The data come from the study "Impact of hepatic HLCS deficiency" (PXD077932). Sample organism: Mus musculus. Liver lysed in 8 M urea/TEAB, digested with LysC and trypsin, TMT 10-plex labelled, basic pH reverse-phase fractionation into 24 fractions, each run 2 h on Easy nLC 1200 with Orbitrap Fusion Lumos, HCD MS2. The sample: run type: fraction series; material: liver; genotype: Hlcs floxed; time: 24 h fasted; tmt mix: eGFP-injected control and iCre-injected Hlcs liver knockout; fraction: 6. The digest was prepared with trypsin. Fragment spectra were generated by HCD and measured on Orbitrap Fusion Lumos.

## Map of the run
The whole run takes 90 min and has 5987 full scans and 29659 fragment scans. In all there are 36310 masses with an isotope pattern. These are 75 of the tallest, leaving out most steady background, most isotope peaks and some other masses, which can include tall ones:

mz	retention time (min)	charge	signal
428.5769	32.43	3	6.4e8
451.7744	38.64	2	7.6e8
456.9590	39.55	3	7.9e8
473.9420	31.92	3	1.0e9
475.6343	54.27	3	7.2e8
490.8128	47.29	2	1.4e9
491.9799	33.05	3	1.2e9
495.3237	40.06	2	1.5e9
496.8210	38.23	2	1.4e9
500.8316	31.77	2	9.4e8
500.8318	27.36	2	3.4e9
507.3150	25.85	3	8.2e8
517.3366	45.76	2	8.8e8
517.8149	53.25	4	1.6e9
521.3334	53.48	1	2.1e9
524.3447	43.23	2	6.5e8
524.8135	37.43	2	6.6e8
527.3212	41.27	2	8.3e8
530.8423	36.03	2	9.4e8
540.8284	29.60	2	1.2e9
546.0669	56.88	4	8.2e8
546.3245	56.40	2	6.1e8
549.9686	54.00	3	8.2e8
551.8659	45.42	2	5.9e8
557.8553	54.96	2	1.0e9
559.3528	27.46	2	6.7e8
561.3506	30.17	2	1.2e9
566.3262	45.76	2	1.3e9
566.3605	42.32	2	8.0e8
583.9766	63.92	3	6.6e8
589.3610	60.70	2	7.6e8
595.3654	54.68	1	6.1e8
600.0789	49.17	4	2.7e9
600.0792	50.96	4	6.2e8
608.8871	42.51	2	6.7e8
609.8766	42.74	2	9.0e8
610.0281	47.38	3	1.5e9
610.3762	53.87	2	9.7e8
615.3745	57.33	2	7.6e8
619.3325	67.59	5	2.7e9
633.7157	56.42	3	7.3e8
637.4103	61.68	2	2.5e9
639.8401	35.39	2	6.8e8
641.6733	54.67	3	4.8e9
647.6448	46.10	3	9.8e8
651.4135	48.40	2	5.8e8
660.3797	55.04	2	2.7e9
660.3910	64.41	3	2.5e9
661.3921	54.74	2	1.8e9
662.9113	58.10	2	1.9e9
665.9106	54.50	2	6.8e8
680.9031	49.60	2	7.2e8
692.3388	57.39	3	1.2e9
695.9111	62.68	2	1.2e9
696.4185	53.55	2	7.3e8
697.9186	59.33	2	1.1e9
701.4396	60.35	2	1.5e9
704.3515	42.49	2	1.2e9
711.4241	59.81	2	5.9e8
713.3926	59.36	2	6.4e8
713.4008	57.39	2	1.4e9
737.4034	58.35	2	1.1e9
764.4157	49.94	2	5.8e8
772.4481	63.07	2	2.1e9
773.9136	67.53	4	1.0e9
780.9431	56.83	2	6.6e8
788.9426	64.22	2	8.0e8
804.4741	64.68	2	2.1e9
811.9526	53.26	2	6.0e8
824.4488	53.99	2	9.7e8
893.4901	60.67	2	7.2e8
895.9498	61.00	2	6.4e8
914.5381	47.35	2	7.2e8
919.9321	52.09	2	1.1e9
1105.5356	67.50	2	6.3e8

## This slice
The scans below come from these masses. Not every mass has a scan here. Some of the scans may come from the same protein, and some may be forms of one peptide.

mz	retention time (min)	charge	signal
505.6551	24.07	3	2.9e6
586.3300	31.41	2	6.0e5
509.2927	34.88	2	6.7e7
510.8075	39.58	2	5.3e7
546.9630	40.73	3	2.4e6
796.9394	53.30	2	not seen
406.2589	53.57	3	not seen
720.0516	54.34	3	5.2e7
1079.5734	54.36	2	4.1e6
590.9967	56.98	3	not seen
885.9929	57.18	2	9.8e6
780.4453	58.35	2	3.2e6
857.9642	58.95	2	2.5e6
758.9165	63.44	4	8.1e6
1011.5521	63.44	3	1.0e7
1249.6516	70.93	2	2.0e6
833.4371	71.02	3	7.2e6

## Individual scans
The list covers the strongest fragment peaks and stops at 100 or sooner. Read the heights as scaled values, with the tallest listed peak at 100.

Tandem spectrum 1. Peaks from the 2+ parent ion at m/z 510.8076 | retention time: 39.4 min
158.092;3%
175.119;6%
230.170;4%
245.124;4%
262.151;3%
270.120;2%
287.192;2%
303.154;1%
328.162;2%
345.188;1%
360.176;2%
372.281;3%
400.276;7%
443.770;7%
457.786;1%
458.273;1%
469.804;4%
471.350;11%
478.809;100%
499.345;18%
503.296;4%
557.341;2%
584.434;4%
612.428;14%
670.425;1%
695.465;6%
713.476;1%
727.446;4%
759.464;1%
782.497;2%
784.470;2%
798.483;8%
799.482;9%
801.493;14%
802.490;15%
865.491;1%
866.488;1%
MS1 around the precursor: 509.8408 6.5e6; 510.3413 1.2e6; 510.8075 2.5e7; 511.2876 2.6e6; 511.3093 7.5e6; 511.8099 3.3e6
Match: [+229.1629]-GLVLM[+15.9949]SR (99%)
From: Calnexin (Canx, P35564)
Assignments:
y1: 175.119
y2: 262.151
b1: 287.192
b2: 400.276
b3: 499.345
b4: 612.428
b5: 759.464
y1-NH3: 158.092
y2-NH3: 245.124
y3-CH4SO: 345.188
y4-CH4SO: 458.273
y5-CH4SO: 557.341
y6-CH4SO: 670.425
b5-CH4SO: 695.465
b6-CH4SO: 782.497
a2: 372.281
a3: 471.350
a4: 584.434
precursor-CH4SO^2: 478.809
tag ion: 230.170

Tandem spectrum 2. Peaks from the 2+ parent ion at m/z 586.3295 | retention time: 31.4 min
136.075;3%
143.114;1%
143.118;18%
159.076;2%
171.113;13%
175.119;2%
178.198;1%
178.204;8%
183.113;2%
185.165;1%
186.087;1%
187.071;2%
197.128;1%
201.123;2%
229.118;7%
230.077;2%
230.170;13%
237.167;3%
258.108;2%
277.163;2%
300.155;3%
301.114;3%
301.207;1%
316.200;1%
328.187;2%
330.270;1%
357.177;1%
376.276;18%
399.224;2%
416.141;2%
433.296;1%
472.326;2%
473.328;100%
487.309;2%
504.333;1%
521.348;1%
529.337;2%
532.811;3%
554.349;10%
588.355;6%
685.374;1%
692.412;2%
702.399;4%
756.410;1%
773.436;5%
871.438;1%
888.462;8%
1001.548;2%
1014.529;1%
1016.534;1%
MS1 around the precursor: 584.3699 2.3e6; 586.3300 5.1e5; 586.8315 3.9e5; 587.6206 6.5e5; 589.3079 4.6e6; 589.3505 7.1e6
Match: AVLDANDPK[+229.1629] (99%)
From: Sterol-4-alpha-carboxylate 3-dehydrogenase, decarboxylating (Nsdhl, Q9R1J0)
Assignments:
y1: 376.276
y2: 473.328
y3: 588.355
y4: 702.399
y5: 773.436
y6: 888.462
y7: 1001.548
b2: 171.113
b4: 399.224
y4-NH3: 685.374
y5-NH3: 756.410
y6-NH3: 871.438
a2: 143.118
internal-DA-CO: 159.076
internal-AN: 186.087
internal-DA: 187.071
internal-LD-CO: 201.123
internal-LD: 229.118
internal-ND: 230.077
internal-LDA: 300.155
internal-DAN: 301.114
internal-VLD: 328.187
internal-DAND: 416.141
tag ion: 230.170

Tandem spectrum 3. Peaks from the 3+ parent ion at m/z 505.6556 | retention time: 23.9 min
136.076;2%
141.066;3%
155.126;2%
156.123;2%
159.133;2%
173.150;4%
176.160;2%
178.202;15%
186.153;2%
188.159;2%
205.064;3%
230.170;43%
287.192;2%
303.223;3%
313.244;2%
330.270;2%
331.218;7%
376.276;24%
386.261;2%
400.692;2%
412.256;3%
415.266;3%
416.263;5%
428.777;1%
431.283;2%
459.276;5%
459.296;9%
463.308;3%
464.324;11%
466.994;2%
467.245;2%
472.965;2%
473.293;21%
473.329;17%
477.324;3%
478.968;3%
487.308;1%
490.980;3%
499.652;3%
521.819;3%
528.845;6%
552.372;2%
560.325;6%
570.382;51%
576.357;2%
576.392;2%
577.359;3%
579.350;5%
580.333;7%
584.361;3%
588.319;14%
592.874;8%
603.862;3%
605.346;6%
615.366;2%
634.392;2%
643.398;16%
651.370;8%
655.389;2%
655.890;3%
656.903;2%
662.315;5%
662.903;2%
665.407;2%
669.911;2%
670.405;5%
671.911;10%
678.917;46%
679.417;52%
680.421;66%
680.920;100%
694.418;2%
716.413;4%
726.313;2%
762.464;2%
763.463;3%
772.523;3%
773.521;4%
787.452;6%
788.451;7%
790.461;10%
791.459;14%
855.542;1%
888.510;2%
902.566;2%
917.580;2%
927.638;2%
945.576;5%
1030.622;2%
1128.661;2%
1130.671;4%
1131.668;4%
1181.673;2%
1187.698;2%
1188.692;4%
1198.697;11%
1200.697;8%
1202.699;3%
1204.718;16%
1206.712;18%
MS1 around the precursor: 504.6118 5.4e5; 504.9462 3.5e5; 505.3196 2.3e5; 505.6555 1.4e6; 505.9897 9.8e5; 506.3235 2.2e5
Match: [+229.1629]-TQEK[+229.1629]PPK[+229.1629] (99%)
From: Charged multivesicular body protein 3 (Chmp3, Q9CQ10)
Assignments:
y1: 376.276
y2: 473.329
y3: 570.382
y4: 927.638
y4^2: 464.324
y5^2: 528.845
y6^2: 592.874
b1: 331.218
b2: 459.276
b3: 588.319
b4: 945.576
b4^2: 473.293
b5^2: 521.819
y3-H2O: 552.372
y6-NH3^2: 584.361
a1: 303.223
a2: 431.283
a3: 560.325
a4: 917.580
precursor-H2O^3: 499.652
internal-QEK[+229.1629]: 615.366
tag ion: 230.170

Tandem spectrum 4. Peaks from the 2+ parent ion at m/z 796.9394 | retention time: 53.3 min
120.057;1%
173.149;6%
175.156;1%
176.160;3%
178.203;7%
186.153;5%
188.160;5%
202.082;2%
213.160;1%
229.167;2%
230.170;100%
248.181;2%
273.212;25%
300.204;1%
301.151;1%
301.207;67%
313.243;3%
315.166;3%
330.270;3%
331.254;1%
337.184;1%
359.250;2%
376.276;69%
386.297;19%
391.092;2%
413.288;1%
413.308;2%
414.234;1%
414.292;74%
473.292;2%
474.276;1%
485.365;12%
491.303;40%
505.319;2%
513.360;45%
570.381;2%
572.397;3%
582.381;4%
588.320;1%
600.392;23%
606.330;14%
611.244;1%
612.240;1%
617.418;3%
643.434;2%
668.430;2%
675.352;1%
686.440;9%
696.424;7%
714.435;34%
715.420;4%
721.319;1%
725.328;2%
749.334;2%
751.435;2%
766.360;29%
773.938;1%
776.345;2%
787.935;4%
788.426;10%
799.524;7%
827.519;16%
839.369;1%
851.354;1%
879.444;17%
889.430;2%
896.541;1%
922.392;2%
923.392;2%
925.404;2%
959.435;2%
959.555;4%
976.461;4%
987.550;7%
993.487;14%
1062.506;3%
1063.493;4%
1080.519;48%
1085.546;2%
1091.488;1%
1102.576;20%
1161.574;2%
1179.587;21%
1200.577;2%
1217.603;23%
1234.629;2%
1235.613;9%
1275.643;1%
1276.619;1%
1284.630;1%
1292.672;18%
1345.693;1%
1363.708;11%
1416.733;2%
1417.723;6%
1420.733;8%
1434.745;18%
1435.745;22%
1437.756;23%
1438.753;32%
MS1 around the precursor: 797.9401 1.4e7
Match: [+229.1629]-ALVSNLC[+57.0215]DDK[+229.1629] (99%)
From: Choline dehydrogenase, mitochondrial (Chdh, Q8BJ64)
Assignments:
y1: 376.276
y2: 491.303
y3: 606.330
y4: 766.360
y5: 879.444
y6: 993.487
y7: 1080.519
y8: 1179.587
y9: 1292.672
b1: 301.207
b2: 414.292
b3: 513.360
b4: 600.392
b5: 714.435
b6: 827.519
b7: 987.550
b8: 1102.576
b9: 1217.603
y1-NH3: 359.250
y2-H2O: 473.292
y2-NH3: 474.276
y3-H2O: 588.320
y4-NH3: 749.334
y6-NH3: 976.461
y7-H2O: 1062.506
y7-NH3: 1063.493
y8-H2O: 1161.574
y9-NH3: 1275.643
b4-H2O: 582.381
b5-H2O: 696.424
b8-NH3: 1085.546
b9-NH3: 1200.577
a1: 273.212
a2: 386.297
a3: 485.365
a4: 572.397
a5: 686.440
a6: 799.524
a7: 959.555
precursor-H2O^2: 787.935
precursor-NH3^2: 788.426
internal-SN: 202.082
internal-LV: 213.160
internal-VSN: 301.151
internal-SNL: 315.166
internal-C[+57.0215]DD: 391.092
internal-LVSN: 414.234
tag ion: 230.170

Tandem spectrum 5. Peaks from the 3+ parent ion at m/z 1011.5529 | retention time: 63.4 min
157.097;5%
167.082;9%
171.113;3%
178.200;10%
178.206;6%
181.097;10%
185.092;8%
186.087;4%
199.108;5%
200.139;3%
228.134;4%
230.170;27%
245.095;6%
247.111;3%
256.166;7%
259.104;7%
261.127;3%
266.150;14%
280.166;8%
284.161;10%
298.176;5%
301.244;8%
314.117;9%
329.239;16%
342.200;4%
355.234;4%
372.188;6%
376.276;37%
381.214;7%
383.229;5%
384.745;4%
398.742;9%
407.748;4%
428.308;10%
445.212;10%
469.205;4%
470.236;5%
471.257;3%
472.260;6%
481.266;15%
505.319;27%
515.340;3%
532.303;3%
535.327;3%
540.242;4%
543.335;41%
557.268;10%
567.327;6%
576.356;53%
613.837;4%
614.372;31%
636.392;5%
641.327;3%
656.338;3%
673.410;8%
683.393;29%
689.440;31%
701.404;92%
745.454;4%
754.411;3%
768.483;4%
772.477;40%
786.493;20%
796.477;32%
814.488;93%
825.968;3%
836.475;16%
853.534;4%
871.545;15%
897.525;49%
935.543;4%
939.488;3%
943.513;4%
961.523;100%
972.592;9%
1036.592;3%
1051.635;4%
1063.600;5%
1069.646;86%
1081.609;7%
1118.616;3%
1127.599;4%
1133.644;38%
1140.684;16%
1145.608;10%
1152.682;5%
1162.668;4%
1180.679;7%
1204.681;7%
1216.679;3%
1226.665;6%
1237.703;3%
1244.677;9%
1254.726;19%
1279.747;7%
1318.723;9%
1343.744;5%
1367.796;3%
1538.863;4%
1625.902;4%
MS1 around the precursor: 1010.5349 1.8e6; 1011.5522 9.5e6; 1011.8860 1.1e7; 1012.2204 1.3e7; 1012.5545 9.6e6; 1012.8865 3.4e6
Match: [+229.1629]-VVDASIM[+15.9949]PSVVSGNLNAPTVM[+15.9949]IAEK[+229.1629] (99%)
From: Choline dehydrogenase, mitochondrial (Chdh, Q8BJ64)
Assignments:
y1: 376.276
y2: 505.319
y3: 576.356
y4: 689.440
y5: 836.475
y6: 935.543
y7: 1036.592
y8: 1133.644
y8^2: 567.327
y9: 1204.681
y10: 1318.723
b1: 329.239
b2: 428.308
b3: 543.335
b4: 614.372
b5: 701.404
b6: 814.488
b7: 961.523
b9: 1145.608
b10: 1244.677
b11: 1343.744
y3-NH3^2: 280.166
y5-CH4SO: 772.477
y6-CH4SO: 871.545
y7-CH4SO: 972.592
y8-CH4SO: 1069.646
y8-CH4SO^2: 535.327
y9-CH4SO: 1140.684
y10-CH4SO: 1254.726
y14-CH4SO: 1625.902
b5-H2O: 683.393
b6-H2O: 796.477
b7-CH4SO: 897.525
b7-H2O: 943.513
b9-CH4SO: 1081.609
b9-H2O: 1127.599
b10-CH4SO: 1180.679
b10-H2O: 1226.665
b11-CH4SO: 1279.747
a1: 301.244
a3: 515.340
a5: 673.410
a6: 786.493
a10: 1216.679
internal-PS-CO: 157.097
internal-PS-H2O: 167.082
internal-PT-CO: 171.113
internal-PT-H2O: 181.097
internal-PS: 185.092
internal-NA: 186.087
internal-PT: 199.108
internal-NL-CO: 200.139
internal-NL: 228.134
internal-M[+15.9949]P: 245.095
internal-VM[+15.9949]: 247.111
internal-SGN: 259.104
internal-IM[+15.9949]: 261.127
internal-PSV-H2O: 266.150
internal-PSV: 284.161
internal-PTV: 298.176
internal-SGNL: 372.188
internal-PSVV: 383.229
internal-SIM[+15.9949]P: 445.212
tag ion: 230.170

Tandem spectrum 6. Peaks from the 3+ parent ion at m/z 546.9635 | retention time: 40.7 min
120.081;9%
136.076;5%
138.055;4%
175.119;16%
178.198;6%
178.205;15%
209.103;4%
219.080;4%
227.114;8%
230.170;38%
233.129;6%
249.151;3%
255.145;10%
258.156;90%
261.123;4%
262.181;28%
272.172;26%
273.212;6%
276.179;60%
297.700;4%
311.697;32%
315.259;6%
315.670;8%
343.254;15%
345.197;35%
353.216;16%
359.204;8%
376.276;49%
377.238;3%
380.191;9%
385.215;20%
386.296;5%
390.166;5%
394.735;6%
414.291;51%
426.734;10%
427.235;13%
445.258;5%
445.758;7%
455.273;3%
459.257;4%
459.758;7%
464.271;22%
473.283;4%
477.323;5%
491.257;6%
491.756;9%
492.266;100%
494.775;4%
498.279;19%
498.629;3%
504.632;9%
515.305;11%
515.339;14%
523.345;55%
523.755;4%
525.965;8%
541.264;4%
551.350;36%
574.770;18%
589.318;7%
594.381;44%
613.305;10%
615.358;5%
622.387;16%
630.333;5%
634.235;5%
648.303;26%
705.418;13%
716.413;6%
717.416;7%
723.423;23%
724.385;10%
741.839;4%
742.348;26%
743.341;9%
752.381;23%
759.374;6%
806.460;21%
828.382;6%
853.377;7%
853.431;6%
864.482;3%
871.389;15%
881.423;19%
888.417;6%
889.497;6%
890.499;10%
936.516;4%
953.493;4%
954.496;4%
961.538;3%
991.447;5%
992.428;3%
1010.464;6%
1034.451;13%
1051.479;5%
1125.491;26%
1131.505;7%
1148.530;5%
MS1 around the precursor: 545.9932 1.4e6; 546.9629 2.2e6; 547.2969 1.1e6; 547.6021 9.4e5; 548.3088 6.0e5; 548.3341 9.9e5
Match: [+229.1629]-LAHAM[+15.9949]M[+15.9949]EAFK[+229.1629] (99%)
From: PTB-containing, cubilin and LRP1-interacting protein (Pid1, Q3UBG2)
Assignments:
y1: 376.276
y2: 523.345
y3: 594.381
y4: 723.423
y8^2: 613.305
b1: 343.254
b2: 414.291
b3: 551.350
b3^2: 276.179
b4: 622.387
b4^2: 311.697
b5^2: 385.215
y4-H2O: 705.418
y5-CH4SO: 806.460
y5-NH3: 853.431
y6-CH4SO: 953.493
a1: 315.259
a2: 386.296
Imm-F: 120.081
tag ion: 230.170
y6-CH4SO 13C: 954.496
Another precursor seems to contribute: [+229.1629]-DFPYEEDSRPR/3 at m/z 547.27, with y1 175.119, y2 272.172, b2 492.266, y4 515.305, b3 589.318, y5 630.333, b4 752.381, y6 759.374, b5 881.423, y7 888.417, b6 1010.464, y8 1051.479, b7 1125.491, y9 1148.530

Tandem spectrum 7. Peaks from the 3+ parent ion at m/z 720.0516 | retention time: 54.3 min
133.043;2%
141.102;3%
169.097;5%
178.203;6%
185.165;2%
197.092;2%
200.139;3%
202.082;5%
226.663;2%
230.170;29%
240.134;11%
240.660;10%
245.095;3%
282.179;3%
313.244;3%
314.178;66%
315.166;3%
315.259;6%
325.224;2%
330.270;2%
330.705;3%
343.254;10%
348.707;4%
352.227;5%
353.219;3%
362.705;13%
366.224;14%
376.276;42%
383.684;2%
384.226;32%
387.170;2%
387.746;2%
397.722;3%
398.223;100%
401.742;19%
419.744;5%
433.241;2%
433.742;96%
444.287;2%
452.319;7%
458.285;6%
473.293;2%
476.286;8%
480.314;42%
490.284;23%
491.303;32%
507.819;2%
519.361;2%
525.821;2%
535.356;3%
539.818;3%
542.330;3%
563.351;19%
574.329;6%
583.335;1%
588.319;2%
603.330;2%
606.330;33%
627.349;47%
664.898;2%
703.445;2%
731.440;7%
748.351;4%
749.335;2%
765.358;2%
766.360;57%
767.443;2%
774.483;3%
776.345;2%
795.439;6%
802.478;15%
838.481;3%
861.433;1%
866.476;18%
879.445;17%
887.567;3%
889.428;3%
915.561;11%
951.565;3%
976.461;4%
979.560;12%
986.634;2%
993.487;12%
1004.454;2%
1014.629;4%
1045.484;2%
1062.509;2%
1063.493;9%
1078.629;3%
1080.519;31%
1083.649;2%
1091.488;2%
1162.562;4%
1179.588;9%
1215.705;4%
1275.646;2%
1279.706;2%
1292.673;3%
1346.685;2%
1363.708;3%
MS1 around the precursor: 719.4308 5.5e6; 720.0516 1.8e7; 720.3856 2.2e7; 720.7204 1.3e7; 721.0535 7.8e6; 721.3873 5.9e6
Compared with scan 4, this peptide measures about 565.27 Da heavier. Recurring here: scan 4's y2, y3, y4, y5, y6, y7, y8 and y9. Moved by the same mass: scan 4's b1 to 866.476 (b6 here), b2 to 979.560 (b7 here), b3 to 1078.629 (b8 here), b5 to 1279.706 (b10 here).
Match: [+229.1629]-IHM[+15.9949]PAALVSNLC[+57.0215]DDK[+229.1629] (99%)
From: Choline dehydrogenase, mitochondrial (Chdh, Q8BJ64)
Assignments:
y1: 376.276
y2: 491.303
y3: 606.330
y4: 766.360
y4^2: 383.684
y5: 879.445
y6: 993.487
y7: 1080.519
y8: 1179.588
y9: 1292.673
y10: 1363.708
b1: 343.254
b2: 480.314
b2^2: 240.660
b3: 627.349
b3^2: 314.178
b4^2: 362.705
b5: 795.439
b5^2: 398.223
b6: 866.476
b6^2: 433.742
b7: 979.560
b7^2: 490.284
b8: 1078.629
b8^2: 539.818
b9^2: 583.335
b10: 1279.706
y2-H2O: 473.293
y3-H2O: 588.319
y4-H2O: 748.351
y4-NH3: 749.335
y5-H2O: 861.433
y6-NH3: 976.461
y7-H2O: 1062.509
y7-NH3: 1063.493
y8-NH3: 1162.562
y9-NH3: 1275.646
y10-NH3: 1346.685
b3-CH4SO: 563.351
b5-CH4SO: 731.440
b6-CH4SO: 802.478
b7-CH4SO: 915.561
b8-CH4SO: 1014.629
b9-H2O^2: 574.329
b10-CH4SO: 1215.705
a1: 315.259
a2: 452.319
a5: 767.443
a6: 838.481
a7: 951.565
internal-PA-CO: 141.102
internal-PA: 169.097
internal-SN: 202.082
internal-PAA: 240.134
internal-M[+15.9949]P: 245.095
internal-SNL: 315.166
internal-PAAL: 353.219
internal-M[+15.9949]PAA: 387.170
Imm-C(cam): 133.043
tag ion: 230.170

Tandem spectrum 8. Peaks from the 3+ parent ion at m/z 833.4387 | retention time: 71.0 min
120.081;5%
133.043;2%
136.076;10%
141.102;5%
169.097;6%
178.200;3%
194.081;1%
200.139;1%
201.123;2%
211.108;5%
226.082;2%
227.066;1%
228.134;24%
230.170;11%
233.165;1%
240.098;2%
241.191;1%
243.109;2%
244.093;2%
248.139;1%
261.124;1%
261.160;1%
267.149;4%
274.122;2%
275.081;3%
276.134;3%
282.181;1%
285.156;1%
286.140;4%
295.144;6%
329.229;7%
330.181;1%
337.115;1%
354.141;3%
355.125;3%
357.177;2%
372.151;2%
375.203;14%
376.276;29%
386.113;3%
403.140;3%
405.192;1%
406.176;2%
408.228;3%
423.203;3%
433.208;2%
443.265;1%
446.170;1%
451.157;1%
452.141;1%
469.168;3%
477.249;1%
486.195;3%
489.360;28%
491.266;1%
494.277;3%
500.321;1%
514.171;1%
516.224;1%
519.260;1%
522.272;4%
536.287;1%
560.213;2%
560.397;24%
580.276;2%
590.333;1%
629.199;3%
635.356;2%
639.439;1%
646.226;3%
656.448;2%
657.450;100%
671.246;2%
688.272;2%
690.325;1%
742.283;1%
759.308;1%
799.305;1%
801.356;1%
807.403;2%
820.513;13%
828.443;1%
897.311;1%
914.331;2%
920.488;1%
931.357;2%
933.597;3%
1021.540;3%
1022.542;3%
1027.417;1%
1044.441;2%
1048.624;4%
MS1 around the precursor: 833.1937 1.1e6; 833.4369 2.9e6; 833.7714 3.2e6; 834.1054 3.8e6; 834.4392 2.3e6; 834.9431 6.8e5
Match: VQFFIGDLC[+57.0215]NQQDLYPALK[+229.1629] (99%)
From: Sterol-4-alpha-carboxylate 3-dehydrogenase, decarboxylating (Nsdhl, Q9R1J0)
Assignments:
y1: 376.276
y2: 489.360
y3: 560.397
y4: 657.450
y4^2: 329.229
y5: 820.513
y6: 933.597
y7: 1048.624
b2: 228.134
b3: 375.203
b4: 522.272
b5: 635.356
b7: 807.403
b8: 920.488
y4-H2O: 639.439
b2-NH3: 211.108
a2: 200.139
a4: 494.277
internal-PA-CO: 141.102
internal-PA: 169.097
internal-FI-CO: 233.165
internal-NQ: 243.109
internal-QD: 244.093
internal-QF-CO: 248.139
internal-YP: 261.124
internal-FI: 261.160
internal-FF-CO: 267.149
internal-LC[+57.0215]: 274.122
internal-C[+57.0215]N: 275.081
internal-QF: 276.134
internal-PAL: 282.181
internal-IGD: 286.140
internal-FF: 295.144
internal-QDL: 357.177
internal-QQD: 372.151
internal-C[+57.0215]NQ: 403.140
internal-FFI: 408.228
internal-QFF: 423.203
internal-FIGD: 433.208
internal-GDLC[+57.0215]: 446.170
internal-NQQD: 486.195
internal-LC[+57.0215]NQ: 516.224
internal-QFFI: 536.287
Imm-F: 120.081
Imm-C(cam): 133.043
Imm-Y: 136.076
tag ion: 230.170

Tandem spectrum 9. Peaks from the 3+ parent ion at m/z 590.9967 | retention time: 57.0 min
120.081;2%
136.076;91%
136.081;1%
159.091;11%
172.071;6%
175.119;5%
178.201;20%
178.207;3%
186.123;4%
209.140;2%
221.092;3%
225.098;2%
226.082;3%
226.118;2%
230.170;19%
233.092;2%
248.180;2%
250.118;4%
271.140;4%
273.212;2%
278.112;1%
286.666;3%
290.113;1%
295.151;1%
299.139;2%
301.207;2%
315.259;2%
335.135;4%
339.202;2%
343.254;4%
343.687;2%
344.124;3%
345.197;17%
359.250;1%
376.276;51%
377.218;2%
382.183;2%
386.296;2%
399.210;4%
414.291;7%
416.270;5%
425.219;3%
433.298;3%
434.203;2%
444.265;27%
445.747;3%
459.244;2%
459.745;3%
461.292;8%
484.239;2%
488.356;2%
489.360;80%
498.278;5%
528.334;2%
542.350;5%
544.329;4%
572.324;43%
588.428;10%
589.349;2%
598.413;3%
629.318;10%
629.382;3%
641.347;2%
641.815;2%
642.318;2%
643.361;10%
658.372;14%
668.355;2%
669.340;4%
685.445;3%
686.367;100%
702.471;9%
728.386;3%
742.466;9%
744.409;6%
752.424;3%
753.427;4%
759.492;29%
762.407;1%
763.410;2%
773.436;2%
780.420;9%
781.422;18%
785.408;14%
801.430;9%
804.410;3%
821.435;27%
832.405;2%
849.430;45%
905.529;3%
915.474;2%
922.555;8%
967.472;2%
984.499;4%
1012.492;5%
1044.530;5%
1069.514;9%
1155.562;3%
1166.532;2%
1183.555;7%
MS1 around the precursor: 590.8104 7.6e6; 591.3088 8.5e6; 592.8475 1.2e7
Match: [+229.1629]-DVQNYYGNVLK[+229.1629] (99%)
From: Arsenite methyltransferase (As3mt, Q91WU5)
Assignments:
y1: 376.276
y2: 489.360
y3: 588.428
y4: 702.471
y5: 759.492
y6: 922.555
b1: 345.197
b2: 444.265
b3: 572.324
b4: 686.367
b5: 849.430
b6: 1012.492
b7: 1069.514
b8: 1183.555
y1-NH3: 359.250
y4-NH3: 685.445
y5-NH3: 742.466
y6-NH3: 905.529
b4-H2O: 668.355
b4-NH3: 669.340
b5-NH3: 832.405
b8-NH3: 1166.532
a2: 416.270
a3: 544.329
a4: 658.372
a5: 821.435
a6: 984.499
a8: 1155.562
internal-GN: 172.071
internal-YG: 221.092
internal-NY-CO: 250.118
internal-GNV: 271.140
internal-NY: 278.112
internal-YGN: 335.135
internal-YGNV: 434.203
Imm-Y: 136.076
tag ion: 230.170

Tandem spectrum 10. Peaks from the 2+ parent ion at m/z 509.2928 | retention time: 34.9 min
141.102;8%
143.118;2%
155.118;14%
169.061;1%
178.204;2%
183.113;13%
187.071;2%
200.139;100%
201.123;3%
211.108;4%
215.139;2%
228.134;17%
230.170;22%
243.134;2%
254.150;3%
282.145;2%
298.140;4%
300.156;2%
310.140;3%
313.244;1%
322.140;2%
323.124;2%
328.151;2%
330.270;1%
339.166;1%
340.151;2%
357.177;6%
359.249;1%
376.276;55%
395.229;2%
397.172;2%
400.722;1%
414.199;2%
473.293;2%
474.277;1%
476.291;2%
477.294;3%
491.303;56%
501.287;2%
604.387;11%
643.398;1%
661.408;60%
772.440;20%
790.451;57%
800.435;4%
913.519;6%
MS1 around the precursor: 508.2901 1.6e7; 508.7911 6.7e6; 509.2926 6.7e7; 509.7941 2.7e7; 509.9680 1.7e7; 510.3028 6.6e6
Match: NIEGIDK[+229.1629] (99%)
From: Protein phosphatase 1 regulatory subunit 7 (Ppp1r7, Q3UM45)
Assignments:
y1: 376.276
y2: 491.303
y3: 604.387
y4: 661.408
y5: 790.451
b2: 228.134
b3: 357.177
b4: 414.199
y1-NH3: 359.249
y2-H2O: 473.293
y2-NH3: 474.277
y4-H2O: 643.398
y5-H2O: 772.440
b2-NH3: 211.108
b3-H2O: 339.166
b3-NH3: 340.151
b4-NH3: 397.172
a2: 200.139
internal-EG-H2O: 169.061
internal-EG: 187.071
internal-IE-CO: 215.139
internal-IE: 243.134
internal-IEG-H2O: 282.145
internal-IEG: 300.156
tag ion: 230.170

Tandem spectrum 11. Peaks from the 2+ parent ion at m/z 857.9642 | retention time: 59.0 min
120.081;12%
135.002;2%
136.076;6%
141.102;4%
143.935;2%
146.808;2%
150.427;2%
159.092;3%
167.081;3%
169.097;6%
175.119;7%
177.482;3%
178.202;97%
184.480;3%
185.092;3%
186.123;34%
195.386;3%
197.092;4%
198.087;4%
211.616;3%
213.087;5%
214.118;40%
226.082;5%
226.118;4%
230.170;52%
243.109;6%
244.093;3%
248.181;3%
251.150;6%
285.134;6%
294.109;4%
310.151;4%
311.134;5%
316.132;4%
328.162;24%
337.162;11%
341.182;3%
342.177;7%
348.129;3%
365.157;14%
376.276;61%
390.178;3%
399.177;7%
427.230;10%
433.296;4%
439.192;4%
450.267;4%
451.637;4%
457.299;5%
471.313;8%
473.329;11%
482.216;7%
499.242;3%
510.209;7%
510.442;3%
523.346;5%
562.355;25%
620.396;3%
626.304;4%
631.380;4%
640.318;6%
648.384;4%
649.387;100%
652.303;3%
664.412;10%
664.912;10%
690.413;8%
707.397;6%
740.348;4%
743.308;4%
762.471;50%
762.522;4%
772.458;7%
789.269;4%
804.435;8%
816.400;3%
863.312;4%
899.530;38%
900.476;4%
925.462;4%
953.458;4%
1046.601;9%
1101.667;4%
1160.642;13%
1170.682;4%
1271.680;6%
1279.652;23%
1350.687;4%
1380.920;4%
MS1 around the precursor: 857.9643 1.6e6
Match: NVNVQNFHISWK[+229.1629] (99%)
From: Alpha-actinin-4 (Actn4, P57780)
Assignments:
y1: 376.276
y2: 562.355
y3: 649.387
y4: 762.471
y5: 899.530
y6: 1046.601
y7: 1160.642
b2: 214.118
b3: 328.162
b4: 427.230
b7: 816.400
b8: 953.458
y3-H2O: 631.380
y8-NH3: 1271.680
b2-NH3: 197.092
b3-H2O: 310.151
b3-NH3: 311.134
b6-NH3: 652.303
a2: 186.123
a8: 925.462
internal-QN: 243.109
internal-HI: 251.150
internal-FH: 285.134
internal-NVQ: 342.177
internal-QNF: 390.178
internal-NFH: 399.177
Imm-F: 120.081
Imm-W: 159.092
tag ion: 230.170

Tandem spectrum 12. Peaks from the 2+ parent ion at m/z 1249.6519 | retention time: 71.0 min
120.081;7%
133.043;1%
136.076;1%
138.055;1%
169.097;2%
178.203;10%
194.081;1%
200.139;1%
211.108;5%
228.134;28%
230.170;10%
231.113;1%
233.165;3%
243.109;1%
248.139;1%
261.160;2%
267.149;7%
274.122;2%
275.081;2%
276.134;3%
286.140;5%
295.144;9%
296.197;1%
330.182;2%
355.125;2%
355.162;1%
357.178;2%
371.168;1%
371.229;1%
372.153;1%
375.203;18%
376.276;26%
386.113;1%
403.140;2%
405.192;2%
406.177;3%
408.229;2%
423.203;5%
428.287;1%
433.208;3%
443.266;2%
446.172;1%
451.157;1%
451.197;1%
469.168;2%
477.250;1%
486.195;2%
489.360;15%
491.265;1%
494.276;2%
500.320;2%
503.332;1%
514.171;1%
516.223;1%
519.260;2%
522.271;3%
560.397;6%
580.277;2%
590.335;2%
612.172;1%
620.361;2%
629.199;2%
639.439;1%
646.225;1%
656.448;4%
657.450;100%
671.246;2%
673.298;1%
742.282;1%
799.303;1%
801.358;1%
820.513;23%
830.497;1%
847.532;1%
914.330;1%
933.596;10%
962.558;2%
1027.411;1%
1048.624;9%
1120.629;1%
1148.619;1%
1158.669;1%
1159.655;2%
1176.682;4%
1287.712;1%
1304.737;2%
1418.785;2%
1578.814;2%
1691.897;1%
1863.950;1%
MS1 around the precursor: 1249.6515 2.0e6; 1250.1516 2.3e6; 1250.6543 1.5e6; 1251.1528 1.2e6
Same neutral mass as scan 8, at another charge and at about the same time. The peaks in common include scan 8's b4, y1, y2, y3, y4, y5, y6 and y7.
Match: VQFFIGDLC[+57.0215]NQQDLYPALK[+229.1629] (99%)
From: Sterol-4-alpha-carboxylate 3-dehydrogenase, decarboxylating (Nsdhl, Q9R1J0)
Assignments:
y1: 376.276
y2: 489.360
y3: 560.397
y4: 657.450
y5: 820.513
y6: 933.596
y7: 1048.624
y8: 1176.682
y9: 1304.737
y10: 1418.785
y11: 1578.814
y12: 1691.897
y14: 1863.950
b2: 228.134
b3: 375.203
b4: 522.271
y4-H2O: 639.439
y8-H2O: 1158.669
y8-NH3: 1159.655
y9-NH3: 1287.712
b2-NH3: 211.108
a2: 200.139
a4: 494.276
internal-PA: 169.097
internal-FI-CO: 233.165
internal-NQ: 243.109
internal-QF-CO: 248.139
internal-FI: 261.160
internal-FF-CO: 267.149
internal-LC[+57.0215]: 274.122
internal-C[+57.0215]N: 275.081
internal-QF: 276.134
internal-IGD: 286.140
internal-FF: 295.144
internal-QDL: 357.178
internal-NQQ: 371.168
internal-QQD: 372.153
internal-C[+57.0215]NQ: 403.140
internal-FFI: 408.229
internal-QFF: 423.203
internal-FIGD: 433.208
internal-GDLC[+57.0215]: 446.172
internal-NQQD: 486.195
internal-LC[+57.0215]NQ: 516.223
Imm-F: 120.081
Imm-C(cam): 133.043
Imm-Y: 136.076
tag ion: 230.170

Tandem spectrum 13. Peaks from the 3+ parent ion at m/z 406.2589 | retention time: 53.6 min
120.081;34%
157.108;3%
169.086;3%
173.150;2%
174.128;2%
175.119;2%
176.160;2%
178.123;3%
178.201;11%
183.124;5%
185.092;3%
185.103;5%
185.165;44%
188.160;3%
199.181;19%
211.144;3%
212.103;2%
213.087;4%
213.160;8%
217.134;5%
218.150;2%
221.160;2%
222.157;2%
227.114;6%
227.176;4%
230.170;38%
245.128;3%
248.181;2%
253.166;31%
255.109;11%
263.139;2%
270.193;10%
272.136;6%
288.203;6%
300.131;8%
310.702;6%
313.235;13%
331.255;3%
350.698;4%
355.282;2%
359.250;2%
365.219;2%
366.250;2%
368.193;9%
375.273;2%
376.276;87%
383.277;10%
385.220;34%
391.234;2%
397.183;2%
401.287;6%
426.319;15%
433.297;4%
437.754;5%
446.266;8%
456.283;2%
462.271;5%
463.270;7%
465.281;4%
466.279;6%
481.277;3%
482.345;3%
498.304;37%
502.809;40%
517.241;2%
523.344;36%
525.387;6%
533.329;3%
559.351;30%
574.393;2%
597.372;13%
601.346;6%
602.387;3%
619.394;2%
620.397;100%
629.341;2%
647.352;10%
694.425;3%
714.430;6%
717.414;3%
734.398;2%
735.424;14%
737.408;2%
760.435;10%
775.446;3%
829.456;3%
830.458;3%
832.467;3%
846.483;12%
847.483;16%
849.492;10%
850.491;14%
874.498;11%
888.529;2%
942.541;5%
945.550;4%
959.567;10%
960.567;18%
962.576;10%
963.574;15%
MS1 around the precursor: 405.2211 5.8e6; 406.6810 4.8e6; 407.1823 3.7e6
Match: VLIRDPFK[+229.1629] (99%)
From: Arsenite methyltransferase (As3mt, Q91WU5)
Assignments:
y1: 376.276
y2: 523.344
y3: 620.397
y3^2: 310.702
y4: 735.424
y5^2: 446.266
y6^2: 502.809
y7^2: 559.351
b2: 213.160
b4: 482.345
b5: 597.372
b6: 694.425
y1-NH3: 359.250
y3-H2O: 602.387
y4-H2O: 717.414
y5-NH3: 874.498
y5-NH3^2: 437.754
a2: 185.165
internal-DP-CO: 185.092
internal-LI-CO: 199.181
internal-DP: 213.087
internal-PF-CO: 217.134
internal-LI: 227.176
internal-PF: 245.128
internal-IR: 270.193
internal-RD: 272.136
internal-LIR: 383.277
internal-IRD: 385.220
internal-LIRD: 498.304
Imm-F: 120.081
tag ion: 230.170

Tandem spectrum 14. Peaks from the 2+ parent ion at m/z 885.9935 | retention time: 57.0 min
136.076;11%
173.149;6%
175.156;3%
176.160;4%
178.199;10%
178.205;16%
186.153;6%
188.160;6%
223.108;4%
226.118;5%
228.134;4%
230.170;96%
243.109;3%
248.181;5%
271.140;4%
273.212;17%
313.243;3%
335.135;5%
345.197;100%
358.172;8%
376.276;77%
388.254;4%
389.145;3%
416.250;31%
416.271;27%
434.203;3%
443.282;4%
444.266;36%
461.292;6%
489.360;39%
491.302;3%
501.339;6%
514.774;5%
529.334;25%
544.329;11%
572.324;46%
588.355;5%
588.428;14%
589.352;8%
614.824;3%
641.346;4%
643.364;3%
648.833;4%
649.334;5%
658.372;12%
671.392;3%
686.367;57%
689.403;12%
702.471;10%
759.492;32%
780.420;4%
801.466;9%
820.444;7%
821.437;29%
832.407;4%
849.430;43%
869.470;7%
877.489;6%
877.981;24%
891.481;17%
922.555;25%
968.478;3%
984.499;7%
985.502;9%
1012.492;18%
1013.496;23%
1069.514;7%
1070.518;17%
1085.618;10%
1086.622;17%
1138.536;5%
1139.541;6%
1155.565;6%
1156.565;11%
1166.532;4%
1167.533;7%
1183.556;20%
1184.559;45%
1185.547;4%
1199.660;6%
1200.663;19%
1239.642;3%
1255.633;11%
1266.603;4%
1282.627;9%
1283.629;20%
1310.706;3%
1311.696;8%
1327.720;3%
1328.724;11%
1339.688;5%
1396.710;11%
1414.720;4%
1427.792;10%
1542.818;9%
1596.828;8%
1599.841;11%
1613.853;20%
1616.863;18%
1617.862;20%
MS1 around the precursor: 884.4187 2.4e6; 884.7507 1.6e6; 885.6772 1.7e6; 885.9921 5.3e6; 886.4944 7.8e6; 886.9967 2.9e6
Same neutral mass as scan 9, at another charge and at about the same time. The peaks in common include that scan's b7, b8, y1, y2, y3, y4, y5 and y6.
Match: [+229.1629]-DVQNYYGNVLK[+229.1629] (99%)
From: Arsenite methyltransferase (As3mt, Q91WU5)
Assignments:
y1: 376.276
y2: 489.360
y3: 588.428
y4: 702.471
y5: 759.492
y6: 922.555
y7: 1085.618
y8: 1199.660
y9: 1327.720
b1: 345.197
b2: 444.266
b3: 572.324
b4: 686.367
b5: 849.430
b6: 1012.492
b7: 1069.514
b8: 1183.556
b9: 1282.627
y9-NH3: 1310.706
b5-NH3: 832.407
b8-NH3: 1166.532
a2: 416.271
a3: 544.329
a4: 658.372
a5: 821.437
a6: 984.499
a8: 1155.565
internal-VQ: 228.134
internal-QN: 243.109
internal-GNV: 271.140
internal-YGN: 335.135
internal-YGNV: 434.203
Imm-Y: 136.076
tag ion: 230.170
b6 13C: 1013.496

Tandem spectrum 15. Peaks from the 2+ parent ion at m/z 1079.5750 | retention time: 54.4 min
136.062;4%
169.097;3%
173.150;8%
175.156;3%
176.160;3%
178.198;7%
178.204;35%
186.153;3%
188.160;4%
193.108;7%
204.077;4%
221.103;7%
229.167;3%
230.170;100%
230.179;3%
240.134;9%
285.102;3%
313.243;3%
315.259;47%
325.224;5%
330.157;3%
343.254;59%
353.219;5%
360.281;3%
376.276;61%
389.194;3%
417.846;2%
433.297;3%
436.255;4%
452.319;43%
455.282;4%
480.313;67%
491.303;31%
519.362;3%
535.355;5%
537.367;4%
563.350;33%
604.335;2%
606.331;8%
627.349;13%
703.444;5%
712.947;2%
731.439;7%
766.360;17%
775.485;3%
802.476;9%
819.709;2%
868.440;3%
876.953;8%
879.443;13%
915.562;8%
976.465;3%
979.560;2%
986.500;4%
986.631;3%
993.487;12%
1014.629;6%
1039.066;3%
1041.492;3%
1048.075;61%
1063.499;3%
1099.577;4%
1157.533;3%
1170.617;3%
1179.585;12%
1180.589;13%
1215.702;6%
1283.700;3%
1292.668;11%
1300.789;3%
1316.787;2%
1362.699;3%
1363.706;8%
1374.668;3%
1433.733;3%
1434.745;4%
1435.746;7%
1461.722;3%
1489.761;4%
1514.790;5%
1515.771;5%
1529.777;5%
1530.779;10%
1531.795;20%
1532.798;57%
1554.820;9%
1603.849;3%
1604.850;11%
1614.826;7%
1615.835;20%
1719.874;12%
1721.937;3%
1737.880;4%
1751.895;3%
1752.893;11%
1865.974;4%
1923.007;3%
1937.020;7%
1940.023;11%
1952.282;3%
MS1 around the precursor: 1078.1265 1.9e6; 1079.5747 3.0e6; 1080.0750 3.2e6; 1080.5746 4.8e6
Same neutral mass as scan 7, at another charge and at about the same time. Shared peaks include that scan's y2, y3, y4, y5, y6, y8, y9 and y10.
Match: [+229.1629]-IHM[+15.9949]PAALVSNLC[+57.0215]DDK[+229.1629] (99%)
From: Choline dehydrogenase, mitochondrial (Chdh, Q8BJ64)
Assignments:
y1: 376.276
y2: 491.303
y3: 606.331
y4: 766.360
y5: 879.443
y6: 993.487
y8: 1179.585
y9: 1292.668
y10: 1363.706
y11: 1434.745
y12: 1531.795
b1: 343.254
b2: 480.313
b3: 627.349
b7: 979.560
y6-NH3: 976.465
y7-NH3: 1063.499
y13-CH4SO: 1614.826
y14-CH4SO: 1751.895
b3-CH4SO: 563.350
b5-CH4SO: 731.439
b6-CH4SO: 802.476
b7-CH4SO: 915.562
b8-CH4SO: 1014.629
b10-CH4SO: 1215.702
b13-CH4SO: 1603.849
a1: 315.259
a2: 452.319
internal-PAA: 240.134
internal-PAAL: 353.219
tag ion: 230.170
y8 13C: 1180.589
y11 13C: 1435.746

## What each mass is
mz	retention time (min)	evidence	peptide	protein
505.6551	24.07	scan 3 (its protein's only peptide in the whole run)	[+229.1629]-TQEK[+229.1629]PPK[+229.1629]	Chmp3 (rests on one peptide)
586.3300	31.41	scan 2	AVLDANDPK[+229.1629]	Nsdhl
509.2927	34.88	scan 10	NIEGIDK[+229.1629]	Ppp1r7
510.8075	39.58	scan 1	[+229.1629]-GLVLM[+15.9949]SR	Canx
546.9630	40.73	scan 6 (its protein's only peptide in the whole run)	[+229.1629]-LAHAM[+15.9949]M[+15.9949]EAFK[+229.1629]	Pid1 (rests on one peptide)
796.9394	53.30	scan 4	[+229.1629]-ALVSNLC[+57.0215]DDK[+229.1629]	Chdh
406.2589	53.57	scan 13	VLIRDPFK[+229.1629]	As3mt
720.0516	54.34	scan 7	[+229.1629]-IHM[+15.9949]PAALVSNLC[+57.0215]DDK[+229.1629]	Chdh
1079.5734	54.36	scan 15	[+229.1629]-IHM[+15.9949]PAALVSNLC[+57.0215]DDK[+229.1629]	Chdh
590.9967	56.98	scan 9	[+229.1629]-DVQNYYGNVLK[+229.1629]	As3mt
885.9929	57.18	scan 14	[+229.1629]-DVQNYYGNVLK[+229.1629]	As3mt
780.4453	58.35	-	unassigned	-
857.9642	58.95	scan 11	NVNVQNFHISWK[+229.1629]	Actn4
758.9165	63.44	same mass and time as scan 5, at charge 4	[+229.1629]-VVDASIM[+15.9949]PSVVSGNLNAPTVM[+15.9949]IAEK[+229.1629]	Chdh
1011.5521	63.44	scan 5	[+229.1629]-VVDASIM[+15.9949]PSVVSGNLNAPTVM[+15.9949]IAEK[+229.1629]	Chdh
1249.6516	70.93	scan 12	VQFFIGDLC[+57.0215]NQQDLYPALK[+229.1629]	Nsdhl
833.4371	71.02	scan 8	VQFFIGDLC[+57.0215]NQQDLYPALK[+229.1629]	Nsdhl

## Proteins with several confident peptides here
- Scans 2, 8 and 12: 2 peptides of Sterol-4-alpha-carboxylate 3-dehydrogenase, decarboxylating (Nsdhl, Q9R1J0). These scans cover residues 67-85 and 171-179 of its 362 residues.
- Scans 4, 5, 7 and 15: 3 peptides of Choline dehydrogenase, mitochondrial (Chdh, Q8BJ64). These scans cover residues 90-104 and 544-568 of its 596 residues.
- Scans 9, 13 and 14: 2 peptides of Arsenite methyltransferase (As3mt, Q91WU5). These scans cover residues 13-23 and 342-349 of its 376 residues.